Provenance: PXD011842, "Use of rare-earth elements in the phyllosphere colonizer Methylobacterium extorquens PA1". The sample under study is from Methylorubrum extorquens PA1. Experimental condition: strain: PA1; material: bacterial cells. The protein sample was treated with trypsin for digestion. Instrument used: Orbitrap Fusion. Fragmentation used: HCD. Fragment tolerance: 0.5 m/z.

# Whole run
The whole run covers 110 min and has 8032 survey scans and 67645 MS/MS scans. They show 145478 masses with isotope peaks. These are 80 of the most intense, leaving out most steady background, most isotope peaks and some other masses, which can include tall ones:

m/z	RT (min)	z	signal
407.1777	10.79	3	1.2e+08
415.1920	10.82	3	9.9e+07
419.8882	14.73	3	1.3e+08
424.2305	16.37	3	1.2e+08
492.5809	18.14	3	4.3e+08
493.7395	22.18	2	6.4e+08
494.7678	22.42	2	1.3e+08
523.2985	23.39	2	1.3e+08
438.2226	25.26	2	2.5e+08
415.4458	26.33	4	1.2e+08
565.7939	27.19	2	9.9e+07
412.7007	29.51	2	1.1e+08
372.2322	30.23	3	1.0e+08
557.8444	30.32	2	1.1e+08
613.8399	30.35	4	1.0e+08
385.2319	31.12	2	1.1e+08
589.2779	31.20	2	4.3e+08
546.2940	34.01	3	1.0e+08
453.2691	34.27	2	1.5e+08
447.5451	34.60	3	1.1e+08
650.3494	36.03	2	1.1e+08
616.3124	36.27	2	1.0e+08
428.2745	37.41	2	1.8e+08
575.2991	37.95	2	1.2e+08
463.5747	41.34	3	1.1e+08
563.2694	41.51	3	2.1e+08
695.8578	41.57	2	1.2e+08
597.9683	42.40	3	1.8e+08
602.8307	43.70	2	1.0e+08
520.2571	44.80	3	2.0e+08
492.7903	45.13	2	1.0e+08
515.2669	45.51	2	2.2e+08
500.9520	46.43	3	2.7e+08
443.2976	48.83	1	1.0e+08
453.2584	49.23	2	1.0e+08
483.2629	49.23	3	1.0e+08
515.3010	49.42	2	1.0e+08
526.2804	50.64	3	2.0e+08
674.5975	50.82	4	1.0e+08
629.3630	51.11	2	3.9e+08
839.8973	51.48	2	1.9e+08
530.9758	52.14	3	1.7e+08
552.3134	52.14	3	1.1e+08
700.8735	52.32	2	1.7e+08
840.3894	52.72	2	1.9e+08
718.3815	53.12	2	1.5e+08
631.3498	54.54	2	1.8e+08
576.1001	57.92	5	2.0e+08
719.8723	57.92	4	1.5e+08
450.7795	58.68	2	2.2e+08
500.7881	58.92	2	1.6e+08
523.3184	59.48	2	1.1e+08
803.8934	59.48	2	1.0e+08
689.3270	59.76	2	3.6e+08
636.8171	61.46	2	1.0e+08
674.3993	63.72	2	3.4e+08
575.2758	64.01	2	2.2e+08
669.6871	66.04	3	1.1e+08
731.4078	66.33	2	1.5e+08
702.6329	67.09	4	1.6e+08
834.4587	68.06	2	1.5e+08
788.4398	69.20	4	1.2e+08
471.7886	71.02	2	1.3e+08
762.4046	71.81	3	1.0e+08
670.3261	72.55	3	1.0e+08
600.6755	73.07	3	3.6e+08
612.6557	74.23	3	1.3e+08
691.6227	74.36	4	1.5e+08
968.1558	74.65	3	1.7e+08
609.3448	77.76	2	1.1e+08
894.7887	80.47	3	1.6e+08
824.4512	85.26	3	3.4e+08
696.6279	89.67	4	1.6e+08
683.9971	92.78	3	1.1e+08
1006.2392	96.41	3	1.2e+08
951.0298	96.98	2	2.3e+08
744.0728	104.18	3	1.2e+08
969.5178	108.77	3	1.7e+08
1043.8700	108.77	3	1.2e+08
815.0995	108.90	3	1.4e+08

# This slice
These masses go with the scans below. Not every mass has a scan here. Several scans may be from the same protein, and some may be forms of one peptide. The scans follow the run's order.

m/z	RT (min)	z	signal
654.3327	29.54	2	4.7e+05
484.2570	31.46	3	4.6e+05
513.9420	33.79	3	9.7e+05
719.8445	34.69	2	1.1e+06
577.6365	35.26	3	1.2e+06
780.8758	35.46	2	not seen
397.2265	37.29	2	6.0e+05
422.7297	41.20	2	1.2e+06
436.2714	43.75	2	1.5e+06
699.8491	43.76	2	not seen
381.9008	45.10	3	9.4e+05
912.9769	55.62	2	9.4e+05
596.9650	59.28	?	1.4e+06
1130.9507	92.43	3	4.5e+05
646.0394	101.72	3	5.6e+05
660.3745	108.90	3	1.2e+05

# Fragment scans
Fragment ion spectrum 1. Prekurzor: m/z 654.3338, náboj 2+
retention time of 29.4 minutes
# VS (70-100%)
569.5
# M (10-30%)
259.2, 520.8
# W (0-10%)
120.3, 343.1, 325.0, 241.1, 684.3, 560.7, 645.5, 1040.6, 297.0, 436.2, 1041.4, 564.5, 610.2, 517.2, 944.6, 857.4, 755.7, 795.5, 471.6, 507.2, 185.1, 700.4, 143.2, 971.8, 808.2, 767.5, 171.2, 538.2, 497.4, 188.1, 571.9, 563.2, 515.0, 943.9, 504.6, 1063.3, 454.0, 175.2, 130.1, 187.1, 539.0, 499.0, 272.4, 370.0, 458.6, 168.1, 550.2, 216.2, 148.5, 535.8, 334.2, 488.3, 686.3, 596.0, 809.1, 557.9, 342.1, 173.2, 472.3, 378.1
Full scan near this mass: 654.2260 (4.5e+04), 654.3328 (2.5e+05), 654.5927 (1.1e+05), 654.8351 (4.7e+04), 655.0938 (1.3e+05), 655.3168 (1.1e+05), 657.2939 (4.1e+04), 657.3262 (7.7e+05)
Fragment matches:
y3 343.1
y6 684.3
y10 1040.6
y10++ 520.8
y11++ 569.5
y3-H2O 325.0
parent-H2O++ 645.5
y10 M+1 1041.4
Best candidate: VAPPSTAPEDAPR (99%)
Source protein: Uncharacterized protein (TK0001_1822, A0A1P8QQM0, Methylorubrum extorquens)

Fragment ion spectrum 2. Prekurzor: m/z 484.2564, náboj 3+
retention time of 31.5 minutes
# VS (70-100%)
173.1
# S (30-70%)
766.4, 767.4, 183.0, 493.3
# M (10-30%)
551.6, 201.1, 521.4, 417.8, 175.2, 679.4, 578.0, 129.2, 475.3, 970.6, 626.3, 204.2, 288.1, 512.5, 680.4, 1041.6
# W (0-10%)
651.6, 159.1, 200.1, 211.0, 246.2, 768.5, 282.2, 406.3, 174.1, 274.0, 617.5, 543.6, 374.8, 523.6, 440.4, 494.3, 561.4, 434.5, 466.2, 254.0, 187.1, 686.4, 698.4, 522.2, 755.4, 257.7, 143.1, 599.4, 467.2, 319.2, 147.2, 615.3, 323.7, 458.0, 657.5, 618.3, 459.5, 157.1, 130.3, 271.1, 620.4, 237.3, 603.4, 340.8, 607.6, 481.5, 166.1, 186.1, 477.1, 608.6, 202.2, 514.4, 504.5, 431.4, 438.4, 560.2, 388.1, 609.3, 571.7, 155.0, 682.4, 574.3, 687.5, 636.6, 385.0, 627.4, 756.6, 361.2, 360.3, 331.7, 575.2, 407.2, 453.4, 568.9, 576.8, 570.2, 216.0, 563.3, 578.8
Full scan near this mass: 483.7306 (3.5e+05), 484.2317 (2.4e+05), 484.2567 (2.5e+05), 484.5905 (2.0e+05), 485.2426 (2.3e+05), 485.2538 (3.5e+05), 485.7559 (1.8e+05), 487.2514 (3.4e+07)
Fragment matches:
y1 175.2
y2 361.2
y4 561.4
y5 698.4
y6 755.4
y8 970.6
y9 1041.6
y9++ 521.4
y10++ 578.0
y11++ 626.3
b2 200.1
y9-H2O++ 512.5
b2-NH3 183.0
immonium W 159.1
Best candidate: AQPIATNGHTVWR (99%)
Source protein: Histidine kinase (KEC54_05010, A0AAX3WL86, Methylorubrum extorquens)

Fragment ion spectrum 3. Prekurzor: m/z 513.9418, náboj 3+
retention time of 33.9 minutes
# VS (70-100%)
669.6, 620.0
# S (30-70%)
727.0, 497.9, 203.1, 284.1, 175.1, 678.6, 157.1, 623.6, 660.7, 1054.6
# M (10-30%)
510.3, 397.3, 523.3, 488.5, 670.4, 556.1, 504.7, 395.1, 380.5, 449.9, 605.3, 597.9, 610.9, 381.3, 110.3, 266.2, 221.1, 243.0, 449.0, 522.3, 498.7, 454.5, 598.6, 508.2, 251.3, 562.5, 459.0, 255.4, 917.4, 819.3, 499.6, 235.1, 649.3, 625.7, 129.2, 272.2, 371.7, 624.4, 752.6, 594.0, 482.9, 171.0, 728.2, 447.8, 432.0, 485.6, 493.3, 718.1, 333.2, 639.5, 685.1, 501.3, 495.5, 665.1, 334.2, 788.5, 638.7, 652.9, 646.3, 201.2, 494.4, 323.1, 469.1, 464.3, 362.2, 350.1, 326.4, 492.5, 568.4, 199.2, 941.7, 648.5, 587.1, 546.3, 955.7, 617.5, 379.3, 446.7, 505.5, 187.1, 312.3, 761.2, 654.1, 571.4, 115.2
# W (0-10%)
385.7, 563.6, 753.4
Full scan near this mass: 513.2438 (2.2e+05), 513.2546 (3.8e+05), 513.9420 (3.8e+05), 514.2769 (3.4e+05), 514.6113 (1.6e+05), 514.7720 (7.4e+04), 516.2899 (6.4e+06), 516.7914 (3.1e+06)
Fragment matches:
y2 284.1
y3 397.3
y4 510.3
y5 623.6
y9++ 562.5
y10++ 620.0
y11++ 669.6
y12++ 727.0
b2 203.1
b8 917.4
a2 175.1
Best candidate: SDVDRNTELLLHK (99%)
Source protein: Histidine kinase (KEC54_05010, A0AAX3WL86, Methylorubrum extorquens)

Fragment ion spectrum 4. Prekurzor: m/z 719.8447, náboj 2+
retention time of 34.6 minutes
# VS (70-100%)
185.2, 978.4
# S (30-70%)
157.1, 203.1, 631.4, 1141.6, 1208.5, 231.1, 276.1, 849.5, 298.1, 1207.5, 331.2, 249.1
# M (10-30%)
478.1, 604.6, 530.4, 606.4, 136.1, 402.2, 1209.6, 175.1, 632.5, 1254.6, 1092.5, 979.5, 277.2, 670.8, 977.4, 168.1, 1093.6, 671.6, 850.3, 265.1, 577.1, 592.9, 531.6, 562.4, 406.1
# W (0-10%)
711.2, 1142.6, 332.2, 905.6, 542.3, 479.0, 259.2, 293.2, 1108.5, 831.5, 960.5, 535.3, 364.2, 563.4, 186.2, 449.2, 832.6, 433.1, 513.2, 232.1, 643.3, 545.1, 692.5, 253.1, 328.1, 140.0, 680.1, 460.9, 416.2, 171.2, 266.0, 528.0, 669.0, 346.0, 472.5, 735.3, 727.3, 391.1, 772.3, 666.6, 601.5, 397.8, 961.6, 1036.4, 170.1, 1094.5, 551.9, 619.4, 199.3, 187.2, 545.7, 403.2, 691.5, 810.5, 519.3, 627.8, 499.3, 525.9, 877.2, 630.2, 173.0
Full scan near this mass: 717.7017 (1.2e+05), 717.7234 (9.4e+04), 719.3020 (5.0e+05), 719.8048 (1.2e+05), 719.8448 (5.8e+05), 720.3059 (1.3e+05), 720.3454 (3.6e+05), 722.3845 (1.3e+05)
Fragment matches:
y1 175.1
y2 276.1
y3 391.1
y4 478.1
y5 606.4
y7 849.5
y8 978.4
y9 1141.6
y10 1254.6
y10++ 627.8
b2 185.2
b3 298.1
y2-NH3 259.2
y7-H2O 831.5
y8-H2O 960.5
a2 or y1-H2O 157.1
a5 or y9-H2O++ 562.4
immonium Y 136.1
y4 M+1 479.0
y7 M+1 850.3
y8 M+1 979.5
y9 M+1 1142.6
Best candidate: AILYEENQSDTR (99%)
Source protein: Histidine kinase (KEC54_05010, A0AAX3WL86, Methylorubrum extorquens)

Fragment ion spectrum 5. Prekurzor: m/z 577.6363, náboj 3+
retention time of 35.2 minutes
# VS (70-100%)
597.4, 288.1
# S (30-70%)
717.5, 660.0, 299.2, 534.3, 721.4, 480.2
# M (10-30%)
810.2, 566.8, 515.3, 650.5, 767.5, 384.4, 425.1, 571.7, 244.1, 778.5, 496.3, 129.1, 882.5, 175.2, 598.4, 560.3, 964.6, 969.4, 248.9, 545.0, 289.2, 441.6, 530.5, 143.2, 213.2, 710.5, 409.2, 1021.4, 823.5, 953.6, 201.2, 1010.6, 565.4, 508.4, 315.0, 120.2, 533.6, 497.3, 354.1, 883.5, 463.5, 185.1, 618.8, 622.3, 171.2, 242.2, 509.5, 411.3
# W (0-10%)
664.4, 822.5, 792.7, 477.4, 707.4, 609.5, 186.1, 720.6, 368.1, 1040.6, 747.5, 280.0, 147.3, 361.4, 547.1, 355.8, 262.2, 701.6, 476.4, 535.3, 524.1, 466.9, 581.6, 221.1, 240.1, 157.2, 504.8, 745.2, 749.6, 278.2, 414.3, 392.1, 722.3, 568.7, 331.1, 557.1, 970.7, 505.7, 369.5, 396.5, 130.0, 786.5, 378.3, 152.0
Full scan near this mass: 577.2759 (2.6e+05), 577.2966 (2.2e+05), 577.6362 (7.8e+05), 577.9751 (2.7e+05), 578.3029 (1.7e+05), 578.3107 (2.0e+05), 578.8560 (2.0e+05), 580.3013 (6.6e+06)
Fragment matches:
y1 175.2
y2 288.1
y4 496.3
y4++ 248.9
y5 597.4
y5++ 299.2
y6 710.5
y7 767.5
y8 882.5
y9 953.6
y9++ 477.4
y10 1010.6
b2 143.2
b4 409.2
b5 480.2
b7 650.5
b8 721.4
b9 778.5
b11 964.6
b12 1021.4
y1-H2O 157.2
y7-H2O 749.6
y15-H2O++ 717.5
b3-H2O 262.2
b8++ or y11+++ 361.4
y3 or b10++ 425.1
y5 M+1 598.4
y8 M+1 883.5
Best candidate: AAHEAVAAGADGITAHLR (99%)
Source protein: Pyridoxine 5'-phosphate synthase (pdxJ, A0A2N9AS72, Methylorubrum extorquens)

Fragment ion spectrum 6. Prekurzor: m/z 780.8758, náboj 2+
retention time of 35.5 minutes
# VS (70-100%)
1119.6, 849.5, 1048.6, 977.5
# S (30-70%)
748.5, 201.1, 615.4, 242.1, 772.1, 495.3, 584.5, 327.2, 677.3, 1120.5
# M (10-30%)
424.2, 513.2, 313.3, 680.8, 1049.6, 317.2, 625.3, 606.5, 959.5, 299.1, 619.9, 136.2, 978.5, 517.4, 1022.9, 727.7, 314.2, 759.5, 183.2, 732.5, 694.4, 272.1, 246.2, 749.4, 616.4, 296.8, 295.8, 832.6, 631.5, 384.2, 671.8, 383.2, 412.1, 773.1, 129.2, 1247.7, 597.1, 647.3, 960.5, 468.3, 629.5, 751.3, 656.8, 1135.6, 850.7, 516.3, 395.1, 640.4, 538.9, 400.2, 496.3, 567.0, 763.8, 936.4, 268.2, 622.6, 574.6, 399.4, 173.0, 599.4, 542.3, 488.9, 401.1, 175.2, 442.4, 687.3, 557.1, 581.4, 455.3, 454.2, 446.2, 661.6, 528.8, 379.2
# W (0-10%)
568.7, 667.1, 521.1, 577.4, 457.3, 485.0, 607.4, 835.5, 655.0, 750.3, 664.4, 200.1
Fragment matches:
y1 175.2
y2 246.2
y3 317.2
y4 446.2
y5 517.4
y6 677.3
y7 748.5
y8 849.5
y9 977.5
y10 1048.6
y11 1119.6
y12 1247.7
b2 201.1
b3 314.2
b4 442.4
b5 513.2
b6 584.5
y9-H2O 959.5
b2-H2O 183.2
b4-H2O 424.2
b5-H2O 495.3
b7-H2O 694.4
parent-H2O++ 772.1
y7 M+1 749.4
y9 M+1 978.5
y10 M+1 1049.6
y11 M+1 1120.5
Best candidate: EALQAAQTAC[Carbamidomethyl]AEAAR (99%)
Source protein: AAA family ATPase (KEC54_01275, A0AAX3WFT2, Methylorubrum extorquens)

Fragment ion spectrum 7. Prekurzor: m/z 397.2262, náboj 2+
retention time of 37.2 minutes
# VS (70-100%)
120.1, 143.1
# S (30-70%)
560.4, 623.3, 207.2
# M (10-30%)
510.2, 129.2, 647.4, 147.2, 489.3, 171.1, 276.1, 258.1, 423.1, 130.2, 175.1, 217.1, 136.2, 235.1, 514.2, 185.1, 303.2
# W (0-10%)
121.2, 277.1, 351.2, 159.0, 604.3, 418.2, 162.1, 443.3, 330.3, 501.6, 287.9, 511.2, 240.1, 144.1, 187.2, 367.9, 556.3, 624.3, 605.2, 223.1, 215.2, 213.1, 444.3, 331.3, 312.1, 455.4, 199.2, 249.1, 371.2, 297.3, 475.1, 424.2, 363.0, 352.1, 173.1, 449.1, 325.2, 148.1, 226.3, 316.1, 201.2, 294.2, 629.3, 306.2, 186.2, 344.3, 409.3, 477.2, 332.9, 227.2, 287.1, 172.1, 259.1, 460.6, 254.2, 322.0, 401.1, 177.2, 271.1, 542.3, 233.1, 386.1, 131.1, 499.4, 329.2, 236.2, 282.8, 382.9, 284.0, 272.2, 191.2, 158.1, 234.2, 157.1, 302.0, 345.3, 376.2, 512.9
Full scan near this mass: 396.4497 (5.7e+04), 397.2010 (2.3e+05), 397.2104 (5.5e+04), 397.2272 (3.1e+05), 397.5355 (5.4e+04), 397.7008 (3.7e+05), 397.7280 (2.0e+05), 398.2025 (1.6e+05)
Fragment matches:
y1 147.2
y2 276.1
y3 423.1
y4 510.2
y5 623.3
b2 171.1
b4 371.2
b6 647.4
y2-H2O 258.1
b6-H2O 629.3
a2 143.1
immonium F 120.1
y3 M+1 424.2
y4 M+1 511.2
y5 M+1 624.3
Best candidate: AVISFEK (98%)
Source protein: Histidine kinase (KEC54_05010, A0AAX3WL86, Methylorubrum extorquens)

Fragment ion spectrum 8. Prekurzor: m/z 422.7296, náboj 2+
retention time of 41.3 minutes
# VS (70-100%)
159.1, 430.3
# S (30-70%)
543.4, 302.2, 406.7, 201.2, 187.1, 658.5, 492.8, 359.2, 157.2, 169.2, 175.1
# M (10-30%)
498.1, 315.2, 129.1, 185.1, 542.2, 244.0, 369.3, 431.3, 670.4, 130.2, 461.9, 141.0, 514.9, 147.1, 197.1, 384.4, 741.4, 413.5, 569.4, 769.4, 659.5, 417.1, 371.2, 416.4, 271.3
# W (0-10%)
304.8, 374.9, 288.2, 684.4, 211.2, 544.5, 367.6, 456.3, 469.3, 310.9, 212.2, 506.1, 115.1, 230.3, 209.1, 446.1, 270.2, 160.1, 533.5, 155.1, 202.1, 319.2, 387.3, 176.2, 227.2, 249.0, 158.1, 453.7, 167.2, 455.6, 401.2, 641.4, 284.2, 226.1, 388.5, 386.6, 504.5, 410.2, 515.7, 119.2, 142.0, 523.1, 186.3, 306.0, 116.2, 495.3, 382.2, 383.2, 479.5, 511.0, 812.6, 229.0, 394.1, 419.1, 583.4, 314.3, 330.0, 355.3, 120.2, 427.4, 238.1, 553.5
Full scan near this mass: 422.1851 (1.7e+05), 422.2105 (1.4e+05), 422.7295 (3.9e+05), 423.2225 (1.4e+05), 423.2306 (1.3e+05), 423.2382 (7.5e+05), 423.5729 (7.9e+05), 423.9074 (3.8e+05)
Fragment matches:
y1 175.1
y2 288.2
y3 359.2
y4 430.3
y5 543.4
y6 658.5
b2 187.1
b3 302.2
b7 670.4
y1-H2O 157.2
y2-H2O 270.2
b2-H2O 169.2
a2 159.1
y4 M+1 431.3
y5 M+1 544.5
y6 M+1 659.5
Best candidate: DADIAALR (99%)
Source protein: Pyridoxine 5'-phosphate synthase (pdxJ, A0A2N9AS72, Methylorubrum extorquens)

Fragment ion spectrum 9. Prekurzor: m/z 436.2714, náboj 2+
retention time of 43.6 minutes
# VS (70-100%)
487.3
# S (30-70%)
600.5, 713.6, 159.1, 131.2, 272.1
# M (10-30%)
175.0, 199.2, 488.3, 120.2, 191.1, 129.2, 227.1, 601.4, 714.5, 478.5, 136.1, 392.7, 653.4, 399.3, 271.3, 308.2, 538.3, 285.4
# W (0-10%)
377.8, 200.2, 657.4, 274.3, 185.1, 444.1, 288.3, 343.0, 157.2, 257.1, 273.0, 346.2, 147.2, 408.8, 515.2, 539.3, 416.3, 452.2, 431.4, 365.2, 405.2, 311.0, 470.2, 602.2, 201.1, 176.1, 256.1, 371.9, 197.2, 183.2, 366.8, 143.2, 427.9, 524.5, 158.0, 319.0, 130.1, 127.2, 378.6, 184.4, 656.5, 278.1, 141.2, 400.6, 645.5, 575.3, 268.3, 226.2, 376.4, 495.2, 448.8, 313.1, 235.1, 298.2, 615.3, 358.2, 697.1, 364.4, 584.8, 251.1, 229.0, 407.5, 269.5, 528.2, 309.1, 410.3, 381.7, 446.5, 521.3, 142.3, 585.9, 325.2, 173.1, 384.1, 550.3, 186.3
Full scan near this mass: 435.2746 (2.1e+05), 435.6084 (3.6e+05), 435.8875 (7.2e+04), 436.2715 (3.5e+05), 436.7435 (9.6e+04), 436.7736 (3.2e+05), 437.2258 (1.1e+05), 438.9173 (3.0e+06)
Fragment matches:
y1 175.0
y2 288.3
y3 416.3
y4 487.3
y5 600.5
y6 713.6
y7++ 392.7
b2 159.1
b3 272.1
y2-NH3 271.3
y3-NH3 399.3
b2-H2O 141.2
a2 131.2
y4 M+1 488.3
y5 M+1 601.4
y6 M+1 714.5
Best candidate: SALIAQLR (99%)
Source protein: Histidine kinase (KEC54_05010, A0AAX3WL86, Methylorubrum extorquens)

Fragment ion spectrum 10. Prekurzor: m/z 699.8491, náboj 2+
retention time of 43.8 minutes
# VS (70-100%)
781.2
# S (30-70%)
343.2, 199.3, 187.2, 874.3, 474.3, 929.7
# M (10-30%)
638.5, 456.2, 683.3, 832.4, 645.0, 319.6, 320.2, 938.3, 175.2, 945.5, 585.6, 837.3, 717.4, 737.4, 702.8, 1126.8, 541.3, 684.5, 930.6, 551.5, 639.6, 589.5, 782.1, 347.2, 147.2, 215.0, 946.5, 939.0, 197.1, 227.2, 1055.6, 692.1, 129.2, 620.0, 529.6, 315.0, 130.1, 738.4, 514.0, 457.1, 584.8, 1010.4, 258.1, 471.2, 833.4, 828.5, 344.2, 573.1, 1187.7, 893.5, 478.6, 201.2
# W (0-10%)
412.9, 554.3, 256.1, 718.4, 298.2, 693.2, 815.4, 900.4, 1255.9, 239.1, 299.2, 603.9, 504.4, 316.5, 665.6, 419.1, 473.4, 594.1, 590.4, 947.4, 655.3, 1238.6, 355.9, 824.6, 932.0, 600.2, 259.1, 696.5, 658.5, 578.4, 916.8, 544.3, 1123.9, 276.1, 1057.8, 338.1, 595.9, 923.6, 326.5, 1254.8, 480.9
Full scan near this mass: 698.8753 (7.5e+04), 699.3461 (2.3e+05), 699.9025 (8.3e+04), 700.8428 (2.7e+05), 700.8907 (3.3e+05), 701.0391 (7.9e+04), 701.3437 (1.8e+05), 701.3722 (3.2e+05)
Fragment matches: -
Best candidate: unassigned

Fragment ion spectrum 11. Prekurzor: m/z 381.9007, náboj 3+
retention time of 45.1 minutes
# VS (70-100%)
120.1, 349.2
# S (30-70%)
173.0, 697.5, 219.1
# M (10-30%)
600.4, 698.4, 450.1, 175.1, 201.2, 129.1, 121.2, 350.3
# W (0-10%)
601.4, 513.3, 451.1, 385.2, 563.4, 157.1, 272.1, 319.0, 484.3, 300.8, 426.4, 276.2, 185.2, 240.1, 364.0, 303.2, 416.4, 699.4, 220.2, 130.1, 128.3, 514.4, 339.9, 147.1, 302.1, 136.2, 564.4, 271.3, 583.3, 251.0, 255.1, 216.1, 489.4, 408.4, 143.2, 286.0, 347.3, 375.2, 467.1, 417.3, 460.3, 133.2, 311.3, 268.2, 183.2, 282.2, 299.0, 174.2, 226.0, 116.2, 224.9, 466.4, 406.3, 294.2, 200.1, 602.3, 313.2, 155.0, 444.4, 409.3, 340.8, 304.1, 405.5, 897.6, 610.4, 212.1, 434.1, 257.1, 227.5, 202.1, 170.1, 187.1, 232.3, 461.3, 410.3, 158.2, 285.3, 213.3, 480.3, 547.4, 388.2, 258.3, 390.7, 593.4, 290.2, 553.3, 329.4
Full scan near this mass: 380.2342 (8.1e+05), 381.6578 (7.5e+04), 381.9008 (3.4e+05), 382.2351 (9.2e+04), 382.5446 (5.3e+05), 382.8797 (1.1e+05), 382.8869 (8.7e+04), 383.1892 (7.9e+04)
Fragment matches:
y1 175.1
y2 272.1
y3 385.2
y4 513.3
y5 600.4
y5+++ 201.2
y6 697.5
y6++ 349.2
y8 897.6
a2 219.1
immonium F 120.1
y4 M+1 514.4
y5 M+1 601.4
y6 M+1 698.4
Best candidate: FVSIPSKLPR (99%)
Source protein: Uncharacterized protein (TK0001_1822, A0A1P8QQM0, Methylorubrum extorquens)

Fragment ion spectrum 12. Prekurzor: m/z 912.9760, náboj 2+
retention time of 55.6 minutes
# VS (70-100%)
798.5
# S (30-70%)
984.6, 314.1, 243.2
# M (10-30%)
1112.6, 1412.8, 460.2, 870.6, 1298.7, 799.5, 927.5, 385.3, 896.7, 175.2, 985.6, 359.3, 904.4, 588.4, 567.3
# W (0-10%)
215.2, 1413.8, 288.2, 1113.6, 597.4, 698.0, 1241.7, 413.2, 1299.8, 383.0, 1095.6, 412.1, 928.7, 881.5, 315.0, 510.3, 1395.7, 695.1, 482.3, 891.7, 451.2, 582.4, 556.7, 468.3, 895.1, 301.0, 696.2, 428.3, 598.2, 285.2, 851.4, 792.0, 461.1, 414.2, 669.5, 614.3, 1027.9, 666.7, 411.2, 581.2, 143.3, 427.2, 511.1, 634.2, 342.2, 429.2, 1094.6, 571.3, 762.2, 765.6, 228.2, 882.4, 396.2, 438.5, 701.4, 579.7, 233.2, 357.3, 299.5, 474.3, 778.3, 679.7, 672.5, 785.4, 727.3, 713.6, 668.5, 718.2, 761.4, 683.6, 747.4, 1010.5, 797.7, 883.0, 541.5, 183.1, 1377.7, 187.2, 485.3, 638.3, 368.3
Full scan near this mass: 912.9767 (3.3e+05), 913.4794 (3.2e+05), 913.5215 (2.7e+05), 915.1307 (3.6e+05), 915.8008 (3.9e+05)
Fragment matches:
y1 175.2
y2 288.2
y3 359.3
y4 460.2
y5 588.4
y6 701.4
y7 798.5
y8 927.5
y9 984.6
y10 1112.6
y11 1241.7
y12 1298.7
y13 1412.8
b2 243.2
b3 314.1
b4 413.2
y3-NH3 342.2
y10-H2O 1094.6
y10-NH3 1095.6
y13-NH3 1395.7
y13-H2O++ 698.0
b5-NH3 510.3
b6-NH3 567.3
b9-NH3 881.5
b10-NH3 1010.5
a2 215.2
a4 385.3
y4 M+1 461.1
y7 M+1 799.5
b9-NH3 M+1 882.4
y8 M+1 928.7
y9 M+1 985.6
y10 M+1 1113.6
y12 M+1 1299.8
y13 M+1 1413.8
Best candidate: LEAVNGEQGEPLQTALR (99%)
Source protein: Histidine kinase (KEC54_05010, A0AAX3WL86, Methylorubrum extorquens)

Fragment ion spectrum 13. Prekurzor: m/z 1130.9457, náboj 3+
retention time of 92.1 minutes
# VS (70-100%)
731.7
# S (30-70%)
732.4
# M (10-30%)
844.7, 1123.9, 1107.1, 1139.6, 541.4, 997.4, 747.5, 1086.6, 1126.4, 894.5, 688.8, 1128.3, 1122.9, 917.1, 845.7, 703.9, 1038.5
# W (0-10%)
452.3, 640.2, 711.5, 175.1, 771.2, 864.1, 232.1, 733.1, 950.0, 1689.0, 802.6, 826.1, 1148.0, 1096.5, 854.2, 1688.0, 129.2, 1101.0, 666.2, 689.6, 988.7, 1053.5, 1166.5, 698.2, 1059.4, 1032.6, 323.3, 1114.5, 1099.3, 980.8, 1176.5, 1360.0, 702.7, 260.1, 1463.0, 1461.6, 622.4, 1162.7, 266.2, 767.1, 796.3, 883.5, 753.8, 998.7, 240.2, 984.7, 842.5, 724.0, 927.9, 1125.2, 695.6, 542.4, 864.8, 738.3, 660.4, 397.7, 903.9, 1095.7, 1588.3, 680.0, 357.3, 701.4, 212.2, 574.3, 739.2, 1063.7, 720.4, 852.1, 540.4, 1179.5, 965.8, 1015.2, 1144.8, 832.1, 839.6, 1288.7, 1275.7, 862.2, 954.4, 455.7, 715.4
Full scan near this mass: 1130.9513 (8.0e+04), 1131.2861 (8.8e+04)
Fragment matches:
y1 175.1
y2 232.1
y5 541.4
y7++ 357.3
y8 842.5
y11 1139.6
y14 1463.0
y14++ 731.7
y17++ 894.5
b7 720.4
b11 1176.5
b12 1275.7
b16++ 852.1
b21++ 1126.4
b15++ or b8-NH3 802.6
y5 M+1 542.4
Best candidate: KVPIPNAVEEVVEQAVPEPPQ[Deamidated]PVTEATPIVGR (70%); alternatively KVPIPNAVEEVVEQAVPEPPQPVTEATPIVGR via the M+1 peak (5%); alternatively other (25%)
Source protein: Uncharacterized protein (TK0001_1822, A0A1P8QQM0, Methylorubrum extorquens), if the peptide is right

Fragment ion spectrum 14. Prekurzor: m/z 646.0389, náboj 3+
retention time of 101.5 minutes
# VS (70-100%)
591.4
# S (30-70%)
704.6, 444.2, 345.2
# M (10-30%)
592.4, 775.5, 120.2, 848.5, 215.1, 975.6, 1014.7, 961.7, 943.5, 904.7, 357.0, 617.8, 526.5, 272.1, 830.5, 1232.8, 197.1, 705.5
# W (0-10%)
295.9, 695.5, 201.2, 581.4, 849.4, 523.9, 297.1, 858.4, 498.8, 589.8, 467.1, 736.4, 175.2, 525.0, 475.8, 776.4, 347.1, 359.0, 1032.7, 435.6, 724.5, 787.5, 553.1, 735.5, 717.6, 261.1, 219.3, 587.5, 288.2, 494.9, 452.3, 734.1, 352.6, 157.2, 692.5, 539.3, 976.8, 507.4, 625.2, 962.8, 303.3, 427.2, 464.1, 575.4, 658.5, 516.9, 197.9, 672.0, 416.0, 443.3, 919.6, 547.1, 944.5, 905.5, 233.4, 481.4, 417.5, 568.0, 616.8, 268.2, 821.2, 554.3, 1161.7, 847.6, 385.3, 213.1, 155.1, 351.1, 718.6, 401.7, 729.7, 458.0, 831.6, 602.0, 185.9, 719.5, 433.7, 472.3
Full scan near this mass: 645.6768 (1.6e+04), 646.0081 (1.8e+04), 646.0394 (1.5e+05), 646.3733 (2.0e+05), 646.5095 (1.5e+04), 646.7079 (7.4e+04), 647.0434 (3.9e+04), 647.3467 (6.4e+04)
Fragment matches:
y1 175.2
y2 288.2
y3 345.2
y4 444.2
y5 591.4
y6 704.6
y7 775.5
y8 904.7
y9 975.6
y14++ 734.1
y16++ 847.6
b3 357.0
b7 735.5
b8 848.5
b9 961.7
b9++ 481.4
b10 1032.7
b10++ 516.9
b11 1161.7
b11++ 581.4
b12 1232.8
b12++ 616.8
b4-H2O 452.3
b8-H2O 830.5
b9-H2O 943.5
b10-H2O 1014.7
a2 215.1
immonium F 120.2
y5 M+1 592.4
y7 M+1 776.4
b8-H2O M+1 831.6
b8 M+1 849.4
y8 M+1 905.5
b9-H2O M+1 944.5
b9 M+1 962.8
Best candidate: ELNIGHALIAEAIFVGLR (99%)
Source protein: Pyridoxine 5'-phosphate synthase (pdxJ, A0A2N9AS72, Methylorubrum extorquens)

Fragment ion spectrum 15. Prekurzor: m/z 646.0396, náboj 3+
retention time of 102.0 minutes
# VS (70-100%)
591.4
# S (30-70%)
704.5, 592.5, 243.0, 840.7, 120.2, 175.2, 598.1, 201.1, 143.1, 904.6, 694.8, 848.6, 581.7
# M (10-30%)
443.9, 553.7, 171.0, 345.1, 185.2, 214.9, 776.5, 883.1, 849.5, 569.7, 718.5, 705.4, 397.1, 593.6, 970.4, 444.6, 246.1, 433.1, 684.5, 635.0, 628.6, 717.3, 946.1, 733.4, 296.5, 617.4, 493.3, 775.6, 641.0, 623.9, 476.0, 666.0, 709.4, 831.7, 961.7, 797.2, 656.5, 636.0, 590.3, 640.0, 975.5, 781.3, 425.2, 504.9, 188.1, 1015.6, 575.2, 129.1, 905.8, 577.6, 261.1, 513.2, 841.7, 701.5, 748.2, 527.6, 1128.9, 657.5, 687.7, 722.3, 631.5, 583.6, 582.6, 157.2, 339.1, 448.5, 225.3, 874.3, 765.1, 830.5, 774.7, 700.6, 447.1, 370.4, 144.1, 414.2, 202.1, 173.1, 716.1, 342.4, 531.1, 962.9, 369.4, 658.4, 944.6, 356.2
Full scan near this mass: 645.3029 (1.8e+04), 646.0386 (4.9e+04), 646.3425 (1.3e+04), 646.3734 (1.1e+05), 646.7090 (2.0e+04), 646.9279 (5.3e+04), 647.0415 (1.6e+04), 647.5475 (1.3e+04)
The same precursor as scan 14 and at about the same time. Shared peaks include scan 14's b11++, y1, y3, y5, y6, y7, y8 and y9.
Fragment matches:
y1 175.2
y3 345.1
y5 591.4
y6 704.5
y7 775.6
y8 904.6
y9 975.5
b2 243.0
b8 848.6
b9 961.7
b11++ 581.7
y1-H2O 157.2
b8-H2O 830.5
immonium F 120.2
y5 M+1 592.5
Best candidate: ELNIGHALIAEAIFVGLR (99%)
Source protein: Pyridoxine 5'-phosphate synthase (pdxJ, A0A2N9AS72, Methylorubrum extorquens)

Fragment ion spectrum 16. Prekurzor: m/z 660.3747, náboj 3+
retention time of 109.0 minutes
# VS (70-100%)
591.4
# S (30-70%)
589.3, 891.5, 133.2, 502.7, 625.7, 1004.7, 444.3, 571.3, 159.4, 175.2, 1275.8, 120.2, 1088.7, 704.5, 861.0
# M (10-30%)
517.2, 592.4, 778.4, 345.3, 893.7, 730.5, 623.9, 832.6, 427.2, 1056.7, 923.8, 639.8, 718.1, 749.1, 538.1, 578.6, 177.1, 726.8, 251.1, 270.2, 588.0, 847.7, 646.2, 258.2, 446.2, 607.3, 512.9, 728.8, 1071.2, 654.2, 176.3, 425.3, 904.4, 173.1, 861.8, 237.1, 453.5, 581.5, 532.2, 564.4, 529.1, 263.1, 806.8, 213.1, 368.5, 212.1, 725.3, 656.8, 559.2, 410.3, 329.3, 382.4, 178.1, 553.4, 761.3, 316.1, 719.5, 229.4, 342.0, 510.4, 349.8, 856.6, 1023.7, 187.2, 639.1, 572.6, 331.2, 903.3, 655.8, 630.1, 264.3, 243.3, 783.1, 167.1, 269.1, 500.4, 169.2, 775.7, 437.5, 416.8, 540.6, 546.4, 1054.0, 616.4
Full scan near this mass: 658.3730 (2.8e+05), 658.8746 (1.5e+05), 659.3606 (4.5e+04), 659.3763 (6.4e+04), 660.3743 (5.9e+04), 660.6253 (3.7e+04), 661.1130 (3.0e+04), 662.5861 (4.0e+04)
Relative to scan 15, the neutral mass is about 43.01 Da heavier. Shared peaks include that scan's y1, y3, y5, y6 and y7. Shifted by that mass: scan 15's b8 to 891.5, b9 to 1004.7.
Fragment matches:
y1 175.2
y3 345.3
y4 444.3
y5 591.4
y6 704.5
y7 775.7
y10 1088.7
y16++ 847.7
b1 173.1
b7 778.4
b8 891.5
b9 1004.7
b9++ 502.7
b12 1275.8
b17++ 903.3
y2-H2O 270.2
a2 258.2
immonium F 120.2
y5 M+1 592.4
Best candidate: [Carbamyl]-ELNIGHALIAEAIFVGLR (85%); alternatively other (15%)
Source protein: Pyridoxine 5'-phosphate synthase (pdxJ, A0A2N9AS72, Methylorubrum extorquens)

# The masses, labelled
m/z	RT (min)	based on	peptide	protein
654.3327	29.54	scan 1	VAPPSTAPEDAPR	Uncharacterized protein (A0A1P8QQM0)
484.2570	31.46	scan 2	AQPIATNGHTVWR	Histidine kinase (A0AAX3WL86)
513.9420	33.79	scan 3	SDVDRNTELLLHK	Histidine kinase (A0AAX3WL86)
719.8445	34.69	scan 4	AILYEENQSDTR	Histidine kinase (A0AAX3WL86)
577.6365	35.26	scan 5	AAHEAVAAGADGITAHLR	pdxJ
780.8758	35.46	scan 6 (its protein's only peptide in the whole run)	EALQAAQTAC[Carbamidomethyl]AEAAR	AAA family ATPase (A0AAX3WFT2) (rests on one peptide)
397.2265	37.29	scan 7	AVISFEK	Histidine kinase (A0AAX3WL86)
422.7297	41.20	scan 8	DADIAALR	pdxJ
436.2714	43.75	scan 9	SALIAQLR	Histidine kinase (A0AAX3WL86)
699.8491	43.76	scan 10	unknown	-
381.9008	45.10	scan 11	FVSIPSKLPR	Uncharacterized protein (A0A1P8QQM0)
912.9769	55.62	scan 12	LEAVNGEQGEPLQTALR	Histidine kinase (A0AAX3WL86)
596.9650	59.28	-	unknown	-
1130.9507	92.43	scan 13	KVPIPNAVEEVVEQAVPEPPQ[Deamidated]PVTEATPIVGR (uncertain)	Uncharacterized protein (A0A1P8QQM0), if the peptide is right
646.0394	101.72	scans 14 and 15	ELNIGHALIAEAIFVGLR	pdxJ
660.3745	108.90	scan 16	[Carbamyl]-ELNIGHALIAEAIFVGLR	pdxJ

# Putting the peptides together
- Scans 1 and 11: 2 peptides of Uncharacterized protein (TK0001_1822, A0A1P8QQM0, Methylorubrum extorquens). These scans cover residues 22-31 and 99-111 of its 175 residues. Scan 13 may belong here too.
- Scans 2, 3, 4, 7, 9 and 12: 6 peptides of Histidine kinase (KEC54_05010, A0AAX3WL86, Methylorubrum extorquens). These scans cover residues 32-39, 315-356, 442-454 and 469-475 of its 492 residues.
- Scans 5, 8, 14, 15 and 16: 3 peptides of Pyridoxine 5'-phosphate synthase (pdxJ, A0A2N9AS72, Methylorubrum extorquens). These scans cover residues 30-47, 55-62 and 213-230 of its 249 residues.